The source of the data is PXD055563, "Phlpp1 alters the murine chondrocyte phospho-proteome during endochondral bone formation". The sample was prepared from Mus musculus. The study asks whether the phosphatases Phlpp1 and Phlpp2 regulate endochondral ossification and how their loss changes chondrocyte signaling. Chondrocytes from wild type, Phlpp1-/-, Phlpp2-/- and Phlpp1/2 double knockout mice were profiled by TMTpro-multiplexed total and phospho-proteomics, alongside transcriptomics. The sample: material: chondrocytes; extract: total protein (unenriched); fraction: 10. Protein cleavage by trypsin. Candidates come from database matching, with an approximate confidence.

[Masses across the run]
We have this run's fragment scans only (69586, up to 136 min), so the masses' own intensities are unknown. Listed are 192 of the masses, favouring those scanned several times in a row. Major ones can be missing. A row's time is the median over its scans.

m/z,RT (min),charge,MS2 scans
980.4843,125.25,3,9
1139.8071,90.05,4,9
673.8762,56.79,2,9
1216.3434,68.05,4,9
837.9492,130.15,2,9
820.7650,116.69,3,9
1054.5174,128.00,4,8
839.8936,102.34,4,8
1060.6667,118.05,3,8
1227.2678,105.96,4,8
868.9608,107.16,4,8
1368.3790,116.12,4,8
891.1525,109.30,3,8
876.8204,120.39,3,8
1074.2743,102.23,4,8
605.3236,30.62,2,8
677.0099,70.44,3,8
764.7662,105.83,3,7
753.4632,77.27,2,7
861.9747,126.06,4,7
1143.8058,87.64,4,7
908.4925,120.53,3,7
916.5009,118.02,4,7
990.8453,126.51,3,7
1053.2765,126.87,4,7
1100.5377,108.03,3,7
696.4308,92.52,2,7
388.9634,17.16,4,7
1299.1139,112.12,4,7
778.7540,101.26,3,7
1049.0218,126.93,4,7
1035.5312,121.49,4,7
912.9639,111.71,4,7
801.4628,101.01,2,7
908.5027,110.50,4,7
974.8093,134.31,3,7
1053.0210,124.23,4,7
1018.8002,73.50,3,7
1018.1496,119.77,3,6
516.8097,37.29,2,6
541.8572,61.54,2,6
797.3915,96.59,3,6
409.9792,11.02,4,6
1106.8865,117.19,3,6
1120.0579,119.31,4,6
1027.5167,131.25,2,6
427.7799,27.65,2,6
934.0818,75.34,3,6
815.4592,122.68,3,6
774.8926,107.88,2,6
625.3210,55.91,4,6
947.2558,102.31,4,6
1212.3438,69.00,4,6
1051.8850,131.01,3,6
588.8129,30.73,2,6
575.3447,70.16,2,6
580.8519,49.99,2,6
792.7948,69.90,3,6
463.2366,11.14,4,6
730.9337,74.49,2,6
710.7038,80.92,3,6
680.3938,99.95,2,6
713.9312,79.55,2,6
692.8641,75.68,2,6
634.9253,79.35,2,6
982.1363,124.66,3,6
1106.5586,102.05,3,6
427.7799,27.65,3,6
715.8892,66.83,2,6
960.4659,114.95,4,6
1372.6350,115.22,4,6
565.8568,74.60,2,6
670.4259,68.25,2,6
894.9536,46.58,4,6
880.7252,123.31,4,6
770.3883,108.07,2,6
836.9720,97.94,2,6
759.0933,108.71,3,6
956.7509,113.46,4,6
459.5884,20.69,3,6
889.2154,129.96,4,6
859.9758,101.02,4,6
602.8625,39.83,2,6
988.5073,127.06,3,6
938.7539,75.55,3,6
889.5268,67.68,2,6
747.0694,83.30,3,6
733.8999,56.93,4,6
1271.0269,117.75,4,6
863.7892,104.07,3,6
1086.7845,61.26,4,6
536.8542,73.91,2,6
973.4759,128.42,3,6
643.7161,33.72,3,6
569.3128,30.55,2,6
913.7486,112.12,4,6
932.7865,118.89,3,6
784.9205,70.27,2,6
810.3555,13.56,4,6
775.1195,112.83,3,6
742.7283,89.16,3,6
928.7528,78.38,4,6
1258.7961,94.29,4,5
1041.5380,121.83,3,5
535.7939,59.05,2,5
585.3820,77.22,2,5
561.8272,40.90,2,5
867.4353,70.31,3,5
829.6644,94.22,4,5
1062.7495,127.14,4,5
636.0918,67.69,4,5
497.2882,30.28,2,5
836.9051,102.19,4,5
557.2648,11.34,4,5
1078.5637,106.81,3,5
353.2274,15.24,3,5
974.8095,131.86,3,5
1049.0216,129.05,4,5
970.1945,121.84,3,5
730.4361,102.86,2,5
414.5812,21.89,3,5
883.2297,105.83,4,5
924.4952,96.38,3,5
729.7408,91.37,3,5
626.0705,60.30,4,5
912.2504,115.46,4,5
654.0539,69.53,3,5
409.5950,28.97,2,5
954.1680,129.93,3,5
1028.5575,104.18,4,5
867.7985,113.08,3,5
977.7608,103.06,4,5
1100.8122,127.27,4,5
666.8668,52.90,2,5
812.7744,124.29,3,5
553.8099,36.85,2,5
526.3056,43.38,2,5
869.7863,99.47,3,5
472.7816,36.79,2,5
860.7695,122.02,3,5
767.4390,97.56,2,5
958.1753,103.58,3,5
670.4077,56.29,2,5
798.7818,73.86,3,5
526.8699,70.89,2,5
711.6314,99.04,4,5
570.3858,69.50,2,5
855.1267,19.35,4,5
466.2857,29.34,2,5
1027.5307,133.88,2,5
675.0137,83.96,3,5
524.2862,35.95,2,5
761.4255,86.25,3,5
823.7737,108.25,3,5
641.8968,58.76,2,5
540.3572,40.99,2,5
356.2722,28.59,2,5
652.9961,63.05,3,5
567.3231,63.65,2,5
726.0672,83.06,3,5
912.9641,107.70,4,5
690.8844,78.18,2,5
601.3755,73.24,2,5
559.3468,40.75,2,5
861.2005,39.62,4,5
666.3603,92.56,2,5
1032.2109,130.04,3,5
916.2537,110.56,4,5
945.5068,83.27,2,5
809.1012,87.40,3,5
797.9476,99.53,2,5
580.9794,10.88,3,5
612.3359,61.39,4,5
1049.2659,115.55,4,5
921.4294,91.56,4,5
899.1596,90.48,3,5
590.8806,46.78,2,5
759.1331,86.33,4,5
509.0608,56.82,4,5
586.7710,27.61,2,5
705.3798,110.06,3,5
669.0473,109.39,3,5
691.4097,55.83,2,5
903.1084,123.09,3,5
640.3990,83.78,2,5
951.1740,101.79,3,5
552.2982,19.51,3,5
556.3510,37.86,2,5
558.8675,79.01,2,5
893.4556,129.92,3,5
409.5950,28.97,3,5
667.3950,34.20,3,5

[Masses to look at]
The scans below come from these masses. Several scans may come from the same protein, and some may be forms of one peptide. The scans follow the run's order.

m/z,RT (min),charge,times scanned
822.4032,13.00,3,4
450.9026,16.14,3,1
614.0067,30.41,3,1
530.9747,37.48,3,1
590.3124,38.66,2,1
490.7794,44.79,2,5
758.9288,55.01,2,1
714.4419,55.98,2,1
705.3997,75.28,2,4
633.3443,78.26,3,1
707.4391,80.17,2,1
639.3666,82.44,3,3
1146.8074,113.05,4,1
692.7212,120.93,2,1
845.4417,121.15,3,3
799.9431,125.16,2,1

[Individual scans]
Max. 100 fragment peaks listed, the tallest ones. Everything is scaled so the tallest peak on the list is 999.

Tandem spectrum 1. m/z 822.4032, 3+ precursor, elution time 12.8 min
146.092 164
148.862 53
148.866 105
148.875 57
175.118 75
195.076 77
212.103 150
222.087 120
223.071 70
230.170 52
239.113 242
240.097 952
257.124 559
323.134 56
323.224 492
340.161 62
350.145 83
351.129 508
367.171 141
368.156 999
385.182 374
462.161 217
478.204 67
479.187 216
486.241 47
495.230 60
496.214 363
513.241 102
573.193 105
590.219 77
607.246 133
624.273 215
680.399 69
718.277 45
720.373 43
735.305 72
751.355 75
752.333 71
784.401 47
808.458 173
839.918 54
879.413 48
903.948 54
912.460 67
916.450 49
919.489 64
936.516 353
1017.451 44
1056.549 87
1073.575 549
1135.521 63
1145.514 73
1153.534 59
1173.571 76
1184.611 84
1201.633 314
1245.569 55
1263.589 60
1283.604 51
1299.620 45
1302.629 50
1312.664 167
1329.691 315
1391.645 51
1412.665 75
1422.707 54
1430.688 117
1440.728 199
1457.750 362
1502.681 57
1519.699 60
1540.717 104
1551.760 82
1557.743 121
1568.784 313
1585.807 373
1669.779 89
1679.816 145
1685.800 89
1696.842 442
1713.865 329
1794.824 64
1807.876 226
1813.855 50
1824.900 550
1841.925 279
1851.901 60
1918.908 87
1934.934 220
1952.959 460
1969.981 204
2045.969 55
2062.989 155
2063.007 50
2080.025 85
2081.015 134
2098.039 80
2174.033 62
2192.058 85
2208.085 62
Assigned peaks: -
Leading candidate: no reliable match

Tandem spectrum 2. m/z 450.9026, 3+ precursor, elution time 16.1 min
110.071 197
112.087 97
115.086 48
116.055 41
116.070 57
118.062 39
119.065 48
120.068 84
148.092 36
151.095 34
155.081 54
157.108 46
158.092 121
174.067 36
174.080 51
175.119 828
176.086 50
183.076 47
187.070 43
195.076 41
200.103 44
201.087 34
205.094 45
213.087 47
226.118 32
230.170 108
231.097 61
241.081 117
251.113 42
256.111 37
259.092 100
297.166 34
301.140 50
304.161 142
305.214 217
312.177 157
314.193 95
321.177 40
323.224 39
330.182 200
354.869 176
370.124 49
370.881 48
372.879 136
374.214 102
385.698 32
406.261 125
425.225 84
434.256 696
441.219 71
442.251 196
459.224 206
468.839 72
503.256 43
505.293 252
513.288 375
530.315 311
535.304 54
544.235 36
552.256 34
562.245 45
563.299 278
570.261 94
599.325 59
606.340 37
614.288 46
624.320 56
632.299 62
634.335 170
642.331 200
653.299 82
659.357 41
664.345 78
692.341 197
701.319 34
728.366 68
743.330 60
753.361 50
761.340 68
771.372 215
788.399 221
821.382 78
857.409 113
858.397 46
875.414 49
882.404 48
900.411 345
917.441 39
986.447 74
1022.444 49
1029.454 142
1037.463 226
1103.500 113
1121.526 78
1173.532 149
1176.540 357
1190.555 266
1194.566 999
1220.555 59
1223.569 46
Assigned peaks:
112.09	imm. R-NH3
157.11	y1-H2O
158.09	y1-NH3
175.12	y1
183.08	internal-EA-H2O
200.10	internal-AQ
201.09	internal-EA
231.10	internal-EE-CO
241.08	internal-EE-H2O
259.09	internal-EE
305.21	cleaved tag
314.19	y2-NH3
321.18	y5-H2O++
330.18	y5++
385.70	y6-H2O++
406.26	a1
434.26	b1
442.25	y3-NH3
459.22	y7++
513.29	y4-NH3
530.32	y4
535.30	a2
563.30	b2
642.33	y5-NH3
659.36	y5
664.35	a3
692.34	b3
771.37	y6-NH3
788.40	y6
821.38	b4
900.41	y7-NH3
917.44	y7
Leading candidate: (+304.21)-EEEEAQRR, 99%
From: GRB10-interacting GYF protein 2 (Gigyf2, Q6Y7W8)

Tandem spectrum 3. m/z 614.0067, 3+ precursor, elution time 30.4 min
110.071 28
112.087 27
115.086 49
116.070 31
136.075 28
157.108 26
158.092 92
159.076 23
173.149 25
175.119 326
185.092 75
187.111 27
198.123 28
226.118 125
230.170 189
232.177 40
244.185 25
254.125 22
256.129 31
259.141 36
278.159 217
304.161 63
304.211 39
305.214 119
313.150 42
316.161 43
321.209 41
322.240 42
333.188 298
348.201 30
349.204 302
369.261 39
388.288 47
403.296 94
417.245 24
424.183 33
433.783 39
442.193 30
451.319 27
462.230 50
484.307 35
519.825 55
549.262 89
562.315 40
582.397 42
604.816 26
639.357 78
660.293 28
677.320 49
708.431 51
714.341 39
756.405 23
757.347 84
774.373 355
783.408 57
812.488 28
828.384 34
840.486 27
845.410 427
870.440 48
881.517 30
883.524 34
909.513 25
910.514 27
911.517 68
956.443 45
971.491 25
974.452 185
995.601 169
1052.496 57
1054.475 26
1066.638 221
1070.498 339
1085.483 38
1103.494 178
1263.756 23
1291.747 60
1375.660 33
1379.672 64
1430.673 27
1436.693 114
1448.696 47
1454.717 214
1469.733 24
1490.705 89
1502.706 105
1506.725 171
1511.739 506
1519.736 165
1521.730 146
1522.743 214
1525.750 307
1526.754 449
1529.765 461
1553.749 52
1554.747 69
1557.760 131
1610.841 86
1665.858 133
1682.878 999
Assigned peaks:
112.09	imm. R-NH3
157.11	y1-H2O
158.09	y1-NH3
175.12	y1
259.14	y2-NH3
305.21	cleaved tag
313.15	internal-PQS
316.16	y3-NH3
333.19	y3
369.26	b1++
433.78	b2++
442.19	internal-PQSE
462.23	y4
549.26	y5
660.29	y6-NH3
677.32	y6
757.35	y7-NH3
774.37	y7
828.38	y8-NH3
845.41	y8
956.44	y9-H2O
974.45	y9
995.60	b3
1066.64	b4
1085.48	y10-H2O
1103.49	y10
1263.76	a6
1291.75	b6
Leading candidate: (+304.21)-K(+304.21)EEAPQSEGTR, 99%
From: Protein ITPRID2 (Itprid2, Q922B9)

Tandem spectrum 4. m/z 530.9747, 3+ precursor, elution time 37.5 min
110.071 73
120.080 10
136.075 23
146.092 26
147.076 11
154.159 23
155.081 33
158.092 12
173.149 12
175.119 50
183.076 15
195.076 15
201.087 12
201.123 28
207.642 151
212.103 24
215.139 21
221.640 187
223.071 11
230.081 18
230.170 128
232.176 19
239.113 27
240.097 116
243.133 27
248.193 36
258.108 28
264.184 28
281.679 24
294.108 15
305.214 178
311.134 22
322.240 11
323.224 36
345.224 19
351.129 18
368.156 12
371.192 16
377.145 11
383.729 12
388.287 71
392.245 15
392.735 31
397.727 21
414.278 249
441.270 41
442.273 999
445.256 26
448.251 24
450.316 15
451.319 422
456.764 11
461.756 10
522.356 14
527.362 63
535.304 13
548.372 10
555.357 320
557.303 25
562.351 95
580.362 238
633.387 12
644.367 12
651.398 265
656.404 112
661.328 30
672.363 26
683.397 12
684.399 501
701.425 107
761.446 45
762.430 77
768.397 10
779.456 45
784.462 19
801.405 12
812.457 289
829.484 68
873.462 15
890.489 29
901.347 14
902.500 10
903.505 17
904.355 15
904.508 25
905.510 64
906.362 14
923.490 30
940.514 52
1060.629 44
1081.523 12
Assigned peaks:
110.07	imm. H
183.08	internal-AE-H2O
201.09	internal-AE
215.14	internal-LE-CO
221.64	b1++
240.10	internal-EQ-H2O
243.13	internal-LE
258.11	internal-EQ
281.68	y2-H2O++
305.21	cleaved tag
371.19	internal-LEQ
397.73	b4-H2O++
414.28	a1
442.27	b1
445.26	y5-H2O++
451.32	y1
461.76	b5-H2O++
527.36	a2
555.36	b2
562.35	y2-H2O
580.36	y2
633.39	y3-H2O
651.40	y3
656.40	a3
684.40	b3
761.45	y4-H2O
762.43	y4-NH3
779.46	y4
784.46	a4
812.46	b4
890.49	y5-NH3
923.49	b5-NH3
940.51	b5
Leading candidate: (+304.21)-HLEQQAEK(+304.21), 99%
From: GRB10-interacting GYF protein 2 (Gigyf2, Q6Y7W8)

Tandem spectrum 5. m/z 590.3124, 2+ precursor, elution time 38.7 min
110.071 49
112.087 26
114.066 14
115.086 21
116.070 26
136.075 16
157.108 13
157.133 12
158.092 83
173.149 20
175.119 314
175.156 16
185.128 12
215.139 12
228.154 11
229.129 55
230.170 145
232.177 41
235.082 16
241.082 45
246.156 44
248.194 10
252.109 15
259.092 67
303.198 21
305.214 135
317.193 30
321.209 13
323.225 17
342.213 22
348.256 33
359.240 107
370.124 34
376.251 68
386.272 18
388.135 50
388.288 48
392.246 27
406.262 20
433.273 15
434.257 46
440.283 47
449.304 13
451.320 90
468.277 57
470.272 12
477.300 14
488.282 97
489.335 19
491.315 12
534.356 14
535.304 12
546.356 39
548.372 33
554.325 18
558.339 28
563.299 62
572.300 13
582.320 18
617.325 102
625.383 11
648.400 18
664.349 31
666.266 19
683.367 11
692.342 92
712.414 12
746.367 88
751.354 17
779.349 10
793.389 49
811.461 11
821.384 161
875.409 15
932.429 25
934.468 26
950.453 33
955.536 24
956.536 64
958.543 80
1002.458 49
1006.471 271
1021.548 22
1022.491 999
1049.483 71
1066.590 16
Assigned peaks:
112.09	imm. R-NH3
157.11	y1-H2O
158.09	y1-NH3
175.12	y1
229.13	y2-NH3
246.16	y2
305.21	cleaved tag
342.21	y3-NH3
359.24	y3
370.12	internal-EEE-H2O
388.14	internal-EEE
406.26	a1
434.26	b1
470.27	y4-H2O
488.28	y4
535.30	a2
563.30	b2
617.33	y5
664.35	a3
692.34	b3
746.37	y6
793.39	a4
821.38	b4
934.47	b5
Leading candidate: (+304.21)-EEEELAR, 95%
From: GRB10-interacting GYF protein 2 (Gigyf2, Q6Y7W8) (or a close relative)

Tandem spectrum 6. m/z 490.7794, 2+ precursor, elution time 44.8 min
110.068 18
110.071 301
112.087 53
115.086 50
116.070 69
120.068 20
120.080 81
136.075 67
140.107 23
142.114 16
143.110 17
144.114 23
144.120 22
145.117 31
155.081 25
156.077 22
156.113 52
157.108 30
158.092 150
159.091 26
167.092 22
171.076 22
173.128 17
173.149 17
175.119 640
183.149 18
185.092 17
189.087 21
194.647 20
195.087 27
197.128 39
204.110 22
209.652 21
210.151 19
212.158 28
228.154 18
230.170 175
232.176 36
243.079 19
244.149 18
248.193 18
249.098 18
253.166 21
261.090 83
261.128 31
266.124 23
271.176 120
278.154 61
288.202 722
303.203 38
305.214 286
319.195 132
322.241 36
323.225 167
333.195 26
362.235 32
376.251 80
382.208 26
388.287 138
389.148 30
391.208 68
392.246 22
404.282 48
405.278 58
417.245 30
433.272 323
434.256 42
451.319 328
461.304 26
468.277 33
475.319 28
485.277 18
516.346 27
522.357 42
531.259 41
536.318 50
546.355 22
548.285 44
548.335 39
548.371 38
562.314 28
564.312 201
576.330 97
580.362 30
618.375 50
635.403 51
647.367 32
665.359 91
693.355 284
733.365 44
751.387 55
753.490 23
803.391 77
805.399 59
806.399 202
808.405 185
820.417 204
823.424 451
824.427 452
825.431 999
Assigned peaks: -
Leading candidate: unidentified

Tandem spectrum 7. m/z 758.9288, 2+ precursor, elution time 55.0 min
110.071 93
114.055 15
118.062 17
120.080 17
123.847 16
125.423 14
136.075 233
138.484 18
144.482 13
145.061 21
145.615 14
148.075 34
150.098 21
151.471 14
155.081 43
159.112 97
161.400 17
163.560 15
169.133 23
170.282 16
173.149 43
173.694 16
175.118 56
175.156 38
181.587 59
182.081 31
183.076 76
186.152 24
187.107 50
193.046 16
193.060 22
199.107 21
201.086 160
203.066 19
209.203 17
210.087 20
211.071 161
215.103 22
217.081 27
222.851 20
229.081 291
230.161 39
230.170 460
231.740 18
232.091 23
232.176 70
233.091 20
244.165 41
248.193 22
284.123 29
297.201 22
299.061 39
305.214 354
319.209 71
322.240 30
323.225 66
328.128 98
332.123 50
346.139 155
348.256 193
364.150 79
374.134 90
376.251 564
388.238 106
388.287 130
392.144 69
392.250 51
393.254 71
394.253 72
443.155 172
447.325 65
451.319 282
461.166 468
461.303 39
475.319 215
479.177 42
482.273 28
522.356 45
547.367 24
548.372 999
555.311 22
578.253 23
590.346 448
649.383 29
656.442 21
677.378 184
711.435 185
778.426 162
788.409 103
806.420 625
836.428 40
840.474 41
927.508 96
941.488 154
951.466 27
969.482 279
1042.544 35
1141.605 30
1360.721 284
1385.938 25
Assigned peaks:
136.08	imm. Y
187.11	internal-VD-CO
203.07	internal-DS
215.10	internal-VD
217.08	internal-SE
305.21	cleaved tag
348.26	a1
376.25	b1
447.33	a2
451.32	y1
475.32	b2
548.37	y2
590.35	b3
649.38	a4
677.38	b4
711.44	y3
778.43	a5
788.41	b5-H2O
806.42	b5
840.47	y4
927.51	y5
941.49	a6
951.47	b6-H2O
969.48	b6
1042.54	y6
1141.61	y7
Leading candidate: (+304.21)-AVDSEYPK(+304.21), 99%
From: Matrix metalloproteinase-14 (Mmp14, P53690)

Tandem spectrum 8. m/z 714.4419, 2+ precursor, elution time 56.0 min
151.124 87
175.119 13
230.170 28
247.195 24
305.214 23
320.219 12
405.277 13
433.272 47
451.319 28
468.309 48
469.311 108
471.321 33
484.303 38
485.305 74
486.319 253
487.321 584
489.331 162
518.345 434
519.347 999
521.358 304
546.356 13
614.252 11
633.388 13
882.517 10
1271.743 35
Assigned peaks:
305.21	cleaved tag
405.28	a1
433.27	b1
451.32	y1
546.36	b2
633.39	b3
Leading candidate: (+304.21)-QLSRSTK(+304.21), 60% / (+304.21)-QISASSVK(+304.21), 10%
More than one peptide fits the precursor and some of the fragments.

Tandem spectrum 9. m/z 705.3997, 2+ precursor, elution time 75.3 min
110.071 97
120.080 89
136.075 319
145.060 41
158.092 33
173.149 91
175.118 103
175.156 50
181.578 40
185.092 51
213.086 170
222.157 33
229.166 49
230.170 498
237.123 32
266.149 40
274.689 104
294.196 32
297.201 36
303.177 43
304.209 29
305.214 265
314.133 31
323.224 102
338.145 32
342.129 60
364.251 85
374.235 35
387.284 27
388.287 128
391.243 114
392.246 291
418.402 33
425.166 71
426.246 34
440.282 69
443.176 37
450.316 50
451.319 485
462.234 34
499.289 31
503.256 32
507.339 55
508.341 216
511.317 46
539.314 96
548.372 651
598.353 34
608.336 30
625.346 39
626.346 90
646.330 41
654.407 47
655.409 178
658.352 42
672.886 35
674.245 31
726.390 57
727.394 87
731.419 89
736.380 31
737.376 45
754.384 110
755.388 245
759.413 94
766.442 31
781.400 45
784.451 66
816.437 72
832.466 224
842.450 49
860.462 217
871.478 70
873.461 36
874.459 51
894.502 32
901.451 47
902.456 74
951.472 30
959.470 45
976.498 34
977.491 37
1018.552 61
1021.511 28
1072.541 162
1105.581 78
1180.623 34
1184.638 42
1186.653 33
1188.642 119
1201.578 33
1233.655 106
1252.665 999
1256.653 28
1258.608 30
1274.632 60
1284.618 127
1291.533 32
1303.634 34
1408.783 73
Assigned peaks:
120.08	imm. F
305.21	cleaved tag
364.25	a1
392.25	b1
451.32	y1
508.34	y2
511.32	a2
539.31	b2
598.35	a3
608.34	b3-H2O
626.35	b3
655.41	y3
727.39	a4
737.38	b4-H2O
755.39	b4
766.44	y4-H2O
784.45	y4
871.48	y5
874.46	a5
902.46	b5
959.47	b6
1018.55	y6
Leading candidate: (+304.21)-SFSEFGK(+304.21), 99%
From: Heterogeneous nuclear ribonucleoprotein Q (Hnrnpr, Q8VHM5)

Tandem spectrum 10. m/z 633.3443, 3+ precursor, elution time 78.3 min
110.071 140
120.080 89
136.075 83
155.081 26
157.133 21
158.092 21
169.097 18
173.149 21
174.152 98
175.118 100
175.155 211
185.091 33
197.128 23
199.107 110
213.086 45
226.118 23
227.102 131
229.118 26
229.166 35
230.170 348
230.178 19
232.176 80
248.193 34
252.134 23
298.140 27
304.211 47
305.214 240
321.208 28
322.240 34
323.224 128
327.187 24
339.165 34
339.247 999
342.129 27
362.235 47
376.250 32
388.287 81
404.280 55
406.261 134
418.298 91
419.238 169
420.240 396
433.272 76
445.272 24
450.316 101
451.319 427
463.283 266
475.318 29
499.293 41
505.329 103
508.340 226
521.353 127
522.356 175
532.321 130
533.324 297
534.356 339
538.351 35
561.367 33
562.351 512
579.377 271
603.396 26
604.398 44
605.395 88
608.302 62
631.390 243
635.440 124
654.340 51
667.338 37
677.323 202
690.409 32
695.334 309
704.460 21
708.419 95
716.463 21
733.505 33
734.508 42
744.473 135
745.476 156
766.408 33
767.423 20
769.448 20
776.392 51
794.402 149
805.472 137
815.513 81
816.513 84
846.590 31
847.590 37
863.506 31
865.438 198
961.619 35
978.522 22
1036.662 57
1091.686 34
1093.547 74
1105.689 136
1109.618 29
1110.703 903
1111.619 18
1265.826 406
Assigned peaks:
298.14	internal-PEA
305.21	cleaved tag
342.13	internal-DPE
420.24	b1
451.32	y1
508.34	y2
561.37	y3-H2O
562.35	y3-NH3
579.38	y3
608.30	b3
667.34	a4
677.32	b4-H2O
690.41	y4-H2O
695.33	b4
708.42	y4
766.41	a5
776.39	b5-H2O
794.40	b5
805.47	y5
865.44	b6
978.52	b7
1093.55	b8
Leading candidate: (+304.21)-DMGSVALDPEAGK(+304.21), 99%
From: GPN-loop GTPase 1 (Gpn1, Q8VCE2)

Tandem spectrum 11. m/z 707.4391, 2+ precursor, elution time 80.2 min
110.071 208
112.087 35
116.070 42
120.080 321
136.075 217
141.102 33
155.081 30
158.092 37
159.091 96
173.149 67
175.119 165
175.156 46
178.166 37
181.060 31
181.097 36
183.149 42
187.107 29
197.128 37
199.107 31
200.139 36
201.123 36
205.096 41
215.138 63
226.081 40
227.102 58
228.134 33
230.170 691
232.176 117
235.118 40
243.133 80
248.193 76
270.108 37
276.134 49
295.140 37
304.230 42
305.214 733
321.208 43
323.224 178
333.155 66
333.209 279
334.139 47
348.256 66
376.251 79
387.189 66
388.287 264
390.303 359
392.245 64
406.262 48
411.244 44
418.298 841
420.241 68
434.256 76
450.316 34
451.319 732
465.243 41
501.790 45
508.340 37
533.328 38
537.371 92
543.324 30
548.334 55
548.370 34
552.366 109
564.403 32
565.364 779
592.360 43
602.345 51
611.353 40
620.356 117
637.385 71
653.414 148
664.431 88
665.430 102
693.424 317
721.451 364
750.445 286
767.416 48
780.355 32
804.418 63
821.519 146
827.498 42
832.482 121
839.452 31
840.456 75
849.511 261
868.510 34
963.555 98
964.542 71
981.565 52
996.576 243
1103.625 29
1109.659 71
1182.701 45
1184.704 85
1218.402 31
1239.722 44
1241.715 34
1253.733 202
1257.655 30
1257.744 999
Assigned peaks:
120.08	imm. F
305.21	cleaved tag
333.16	internal-FQG
390.30	a1
418.30	b1
451.32	y1
537.37	a2
548.33	y2-NH3
565.36	b2
664.43	y3
665.43	a3
693.42	b3
721.45	y4
750.45	b4
821.52	a5
832.48	b5-NH3
849.51	b5
963.56	b6
996.58	y6
Leading candidate: (+304.21)-LFQGVNK(+304.21), 99%
From: GRB10-interacting GYF protein 2 (Gigyf2, Q6Y7W8)

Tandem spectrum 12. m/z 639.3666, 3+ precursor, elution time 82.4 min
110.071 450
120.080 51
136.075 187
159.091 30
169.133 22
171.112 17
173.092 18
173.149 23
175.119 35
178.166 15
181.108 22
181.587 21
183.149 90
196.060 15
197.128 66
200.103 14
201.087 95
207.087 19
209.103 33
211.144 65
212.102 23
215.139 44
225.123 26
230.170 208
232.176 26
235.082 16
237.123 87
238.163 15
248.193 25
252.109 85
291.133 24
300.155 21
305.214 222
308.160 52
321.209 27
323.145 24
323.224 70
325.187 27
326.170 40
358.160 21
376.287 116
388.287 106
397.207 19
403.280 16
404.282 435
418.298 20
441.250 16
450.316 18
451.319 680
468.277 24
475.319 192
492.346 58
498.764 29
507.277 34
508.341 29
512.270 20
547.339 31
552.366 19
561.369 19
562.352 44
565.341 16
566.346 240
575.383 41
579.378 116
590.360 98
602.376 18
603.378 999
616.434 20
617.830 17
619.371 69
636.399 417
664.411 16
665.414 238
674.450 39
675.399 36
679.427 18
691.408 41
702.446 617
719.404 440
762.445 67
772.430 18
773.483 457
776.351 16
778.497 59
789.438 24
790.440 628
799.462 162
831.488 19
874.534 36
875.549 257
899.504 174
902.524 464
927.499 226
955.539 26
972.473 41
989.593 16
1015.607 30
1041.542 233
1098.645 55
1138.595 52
Assigned peaks:
110.07	imm. H
159.09	imm. W
305.21	cleaved tag
323.15	internal-AHN
325.19	internal-NPL
376.29	a1
404.28	b1
451.32	y1
512.27	b6-H2O++
566.35	y2
590.36	b2
617.83	b8-NH3++
665.41	y3
691.41	a3
719.40	b3
762.45	a4
772.43	b4-H2O
778.50	y4
790.44	b4
875.55	y5
899.50	a5
927.50	b5
989.59	y6
1041.54	b6
1138.60	b7
Leading candidate: (+304.21)-VWEAHNPLVDK(+304.21), 99%
From: Metastasis-associated protein MTA1 (Mta1, Q8K4B0)
Apparently also in the isolation window: (+304.21)-VAQVAEITYGQK(+304.21), charge 3, m/z 639.04; its peaks: b2 475.32, y2 579.38, b3 603.38, y3 636.40, b4 702.45, b5 773.48, y4 799.46, b6 902.52, b7 1015.61

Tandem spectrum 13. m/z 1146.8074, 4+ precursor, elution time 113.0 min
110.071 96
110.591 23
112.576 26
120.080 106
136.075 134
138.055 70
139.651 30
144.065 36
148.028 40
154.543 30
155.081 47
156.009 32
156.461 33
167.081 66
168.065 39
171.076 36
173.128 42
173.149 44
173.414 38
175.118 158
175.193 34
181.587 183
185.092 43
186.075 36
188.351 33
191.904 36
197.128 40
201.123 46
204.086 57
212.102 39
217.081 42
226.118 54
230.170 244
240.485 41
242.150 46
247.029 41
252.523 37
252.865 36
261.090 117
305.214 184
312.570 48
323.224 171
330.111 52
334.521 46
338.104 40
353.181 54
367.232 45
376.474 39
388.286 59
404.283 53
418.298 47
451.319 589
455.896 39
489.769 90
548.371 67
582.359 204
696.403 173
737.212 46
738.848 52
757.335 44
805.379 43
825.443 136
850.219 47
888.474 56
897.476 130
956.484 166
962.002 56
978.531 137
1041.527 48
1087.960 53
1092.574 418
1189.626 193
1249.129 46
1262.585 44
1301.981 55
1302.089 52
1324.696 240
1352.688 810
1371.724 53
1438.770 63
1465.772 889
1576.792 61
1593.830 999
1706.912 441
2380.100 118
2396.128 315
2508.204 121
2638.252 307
Assigned peaks:
120.08	imm. F
136.08	imm. Y
173.13	internal-LS-CO
201.12	internal-LS
212.10	internal-NP
217.08	internal-ES
242.15	internal-LQ
261.09	internal-EM
305.21	cleaved tag
451.32	y1
489.77	b6++
582.36	y2
696.40	y3
825.44	y4
888.47	b13-H2O++
897.48	b13++
956.48	y5
978.53	b6
1092.57	b7
1189.63	b8
1324.70	a9
1352.69	b9
1465.77	b10
1576.79	b11-NH3
1593.83	b11
1706.91	b12
2396.13	b18
2638.25	b20
Leading candidate: (+304.21)-FRPASDNPYLQLSQEDDDLEMESVVTTSGVMENMK(+304.21), 90%
From: Protein GPR107 (Gpr107, Q8BUV8)

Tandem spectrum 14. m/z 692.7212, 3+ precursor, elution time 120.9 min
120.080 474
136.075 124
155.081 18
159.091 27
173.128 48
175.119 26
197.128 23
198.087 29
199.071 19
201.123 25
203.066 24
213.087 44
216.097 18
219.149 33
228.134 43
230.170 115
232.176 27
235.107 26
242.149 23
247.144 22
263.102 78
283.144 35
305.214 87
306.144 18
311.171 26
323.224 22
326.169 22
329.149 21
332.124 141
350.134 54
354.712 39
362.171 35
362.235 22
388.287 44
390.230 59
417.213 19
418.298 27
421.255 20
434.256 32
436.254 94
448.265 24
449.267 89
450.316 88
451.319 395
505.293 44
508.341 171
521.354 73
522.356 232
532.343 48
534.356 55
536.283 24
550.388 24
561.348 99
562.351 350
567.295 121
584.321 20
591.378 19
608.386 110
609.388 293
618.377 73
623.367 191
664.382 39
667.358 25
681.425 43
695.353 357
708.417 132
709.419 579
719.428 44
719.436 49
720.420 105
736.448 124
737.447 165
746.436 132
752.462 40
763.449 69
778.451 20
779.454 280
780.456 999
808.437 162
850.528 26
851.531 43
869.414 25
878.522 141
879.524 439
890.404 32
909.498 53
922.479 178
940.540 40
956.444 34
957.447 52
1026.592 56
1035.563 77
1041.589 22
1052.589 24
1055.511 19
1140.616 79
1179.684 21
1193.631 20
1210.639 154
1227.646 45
Assigned peaks:
120.08	imm. F
305.21	cleaved tag
306.14	internal-TGF
436.25	b1
451.32	y1
508.34	y2
567.30	b2
623.37	y3
667.36	a3
695.35	b3
719.43	y4-NH3
736.45	y4
808.44	b4
922.48	b5
940.54	y6
1035.56	b6
1041.59	y7
1193.63	b8
Leading candidate: (+304.21)-MMQINLTGFLN(+0.98)GK(+304.21), 99%
From: Serine/arginine repetitive matrix protein 1 (Srrm1, Q52KI8)

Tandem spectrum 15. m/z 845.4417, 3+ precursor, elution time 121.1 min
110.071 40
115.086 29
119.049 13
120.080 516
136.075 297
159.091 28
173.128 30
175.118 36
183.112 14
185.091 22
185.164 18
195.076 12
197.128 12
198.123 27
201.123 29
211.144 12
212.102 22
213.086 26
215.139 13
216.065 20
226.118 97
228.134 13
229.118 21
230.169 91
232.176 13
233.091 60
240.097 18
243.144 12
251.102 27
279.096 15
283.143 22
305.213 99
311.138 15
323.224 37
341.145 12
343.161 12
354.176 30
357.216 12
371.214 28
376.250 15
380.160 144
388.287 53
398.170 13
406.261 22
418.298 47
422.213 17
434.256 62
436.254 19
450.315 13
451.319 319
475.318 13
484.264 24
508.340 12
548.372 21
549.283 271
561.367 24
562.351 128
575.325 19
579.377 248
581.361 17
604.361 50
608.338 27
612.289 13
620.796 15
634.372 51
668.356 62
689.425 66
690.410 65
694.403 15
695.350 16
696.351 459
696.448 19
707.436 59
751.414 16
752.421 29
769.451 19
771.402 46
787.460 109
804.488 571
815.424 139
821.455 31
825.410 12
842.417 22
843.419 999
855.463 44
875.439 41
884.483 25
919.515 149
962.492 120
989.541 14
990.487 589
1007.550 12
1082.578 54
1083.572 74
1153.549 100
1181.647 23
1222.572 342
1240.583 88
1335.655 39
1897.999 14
Assigned peaks:
120.08	imm. F
136.08	imm. Y
173.13	internal-SL-CO
183.11	internal-SL-H2O
185.09	internal-DP-CO
198.12	internal-PQ-CO
201.12	internal-SL
213.09	internal-DP
226.12	internal-PQ
233.09	internal-YS-H2O
251.10	internal-YS
279.10	internal-YD
283.14	internal-FY-CO
305.21	cleaved tag
311.14	internal-FY
341.15	internal-DPQ
354.18	internal-PQQ
380.16	internal-FYS-H2O
398.17	internal-FYS
406.26	a1
434.26	b1
451.32	y1
549.28	b2
561.37	y2-H2O
562.35	y2-NH3
579.38	y2
668.36	a3
689.43	y3-H2O
690.41	y3-NH3
696.35	b3
707.44	y3
787.46	y4-NH3
804.49	y4
815.42	a4
825.41	b4-H2O
843.42	b4
919.52	y5
962.49	a5
990.49	b5
1082.58	y6
1153.55	b6
1181.65	y7
1222.57	b7-H2O
1240.58	b7
1335.66	b8-H2O
Leading candidate: (+304.21)-EDFFFYSLVYDPQQK(+304.21), 99%
From: Metastasis-associated protein MTA1 (Mta1, Q8K4B0)

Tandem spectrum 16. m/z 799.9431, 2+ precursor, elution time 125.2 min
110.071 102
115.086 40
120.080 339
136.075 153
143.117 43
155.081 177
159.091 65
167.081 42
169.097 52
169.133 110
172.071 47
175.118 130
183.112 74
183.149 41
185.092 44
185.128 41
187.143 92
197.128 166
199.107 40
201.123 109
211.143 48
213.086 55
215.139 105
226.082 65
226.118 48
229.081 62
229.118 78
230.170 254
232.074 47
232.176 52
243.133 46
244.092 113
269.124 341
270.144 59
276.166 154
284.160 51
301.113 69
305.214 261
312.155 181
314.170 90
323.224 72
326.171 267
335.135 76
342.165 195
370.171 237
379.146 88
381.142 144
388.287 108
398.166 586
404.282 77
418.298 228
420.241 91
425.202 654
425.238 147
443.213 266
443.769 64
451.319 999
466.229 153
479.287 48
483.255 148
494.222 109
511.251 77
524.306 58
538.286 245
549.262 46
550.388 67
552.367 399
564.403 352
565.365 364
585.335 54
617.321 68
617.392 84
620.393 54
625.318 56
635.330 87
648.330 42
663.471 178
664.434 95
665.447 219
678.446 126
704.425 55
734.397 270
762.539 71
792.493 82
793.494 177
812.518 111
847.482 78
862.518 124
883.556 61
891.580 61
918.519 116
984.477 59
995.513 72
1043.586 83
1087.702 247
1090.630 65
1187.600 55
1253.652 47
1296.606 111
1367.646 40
Assigned peaks:
120.08	imm. F
229.08	b2
305.21	cleaved tag
314.17	a3
342.17	b3
425.20	b4-H2O
443.21	b4
451.32	y1
538.29	b5-H2O
552.37	y2
665.45	y3
812.52	y4
883.56	y5
1043.59	y6
Leading candidate: (+42.01)-ADLTLC(+57.02)AFLTK(+304.21), 99%
From: Zinc finger CCCH-type antiviral protein 1-like (Zc3hav1l, Q8BFR1)

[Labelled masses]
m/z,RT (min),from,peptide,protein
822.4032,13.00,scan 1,no label,-
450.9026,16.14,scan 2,(+304.21)-EEEEAQRR,Gigyf2
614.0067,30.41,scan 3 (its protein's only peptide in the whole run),(+304.21)-K(+304.21)EEAPQSEGTR,Itprid2 (rests on one peptide)
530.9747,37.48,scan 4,(+304.21)-HLEQQAEK(+304.21),Gigyf2
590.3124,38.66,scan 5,(+304.21)-EEEELAR,Gigyf2 (or a close relative)
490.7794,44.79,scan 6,no label,-
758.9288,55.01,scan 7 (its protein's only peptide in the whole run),(+304.21)-AVDSEYPK(+304.21),Mmp14 (rests on one peptide)
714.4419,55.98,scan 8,(+304.21)-QLSRSTK(+304.21) (uncertain),-
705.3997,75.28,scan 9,(+304.21)-SFSEFGK(+304.21),Hnrnpr
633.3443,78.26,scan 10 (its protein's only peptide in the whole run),(+304.21)-DMGSVALDPEAGK(+304.21),Gpn1 (rests on one peptide)
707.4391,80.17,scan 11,(+304.21)-LFQGVNK(+304.21),Gigyf2
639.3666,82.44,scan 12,(+304.21)-VWEAHNPLVDK(+304.21),Mta1
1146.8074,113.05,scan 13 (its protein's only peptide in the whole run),(+304.21)-FRPASDNPYLQLSQEDDDLEMESVVTTSGVMENMK(+304.21),Gpr107 (rests on one peptide)
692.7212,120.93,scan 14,(+304.21)-MMQINLTGFLN(+0.98)GK(+304.21),Srrm1
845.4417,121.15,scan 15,(+304.21)-EDFFFYSLVYDPQQK(+304.21),Mta1
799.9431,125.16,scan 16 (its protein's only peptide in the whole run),(+42.01)-ADLTLC(+57.02)AFLTK(+304.21),Zc3hav1l (rests on one peptide)

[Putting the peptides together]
- Scans 2, 4, 5 and 11: 4 peptides of GRB10-interacting GYF protein 2 (Gigyf2, Q6Y7W8). These scans cover residues 491-498, 782-788, 854-861 and 1130-1136 of its 1291 residues. 1 of the peptides could also come from a close relative.
- Scans 12 and 15: 2 peptides of Metastasis-associated protein MTA1 (Mta1, Q8K4B0). These scans cover residues 144-158 and 198-208 of its 715 residues.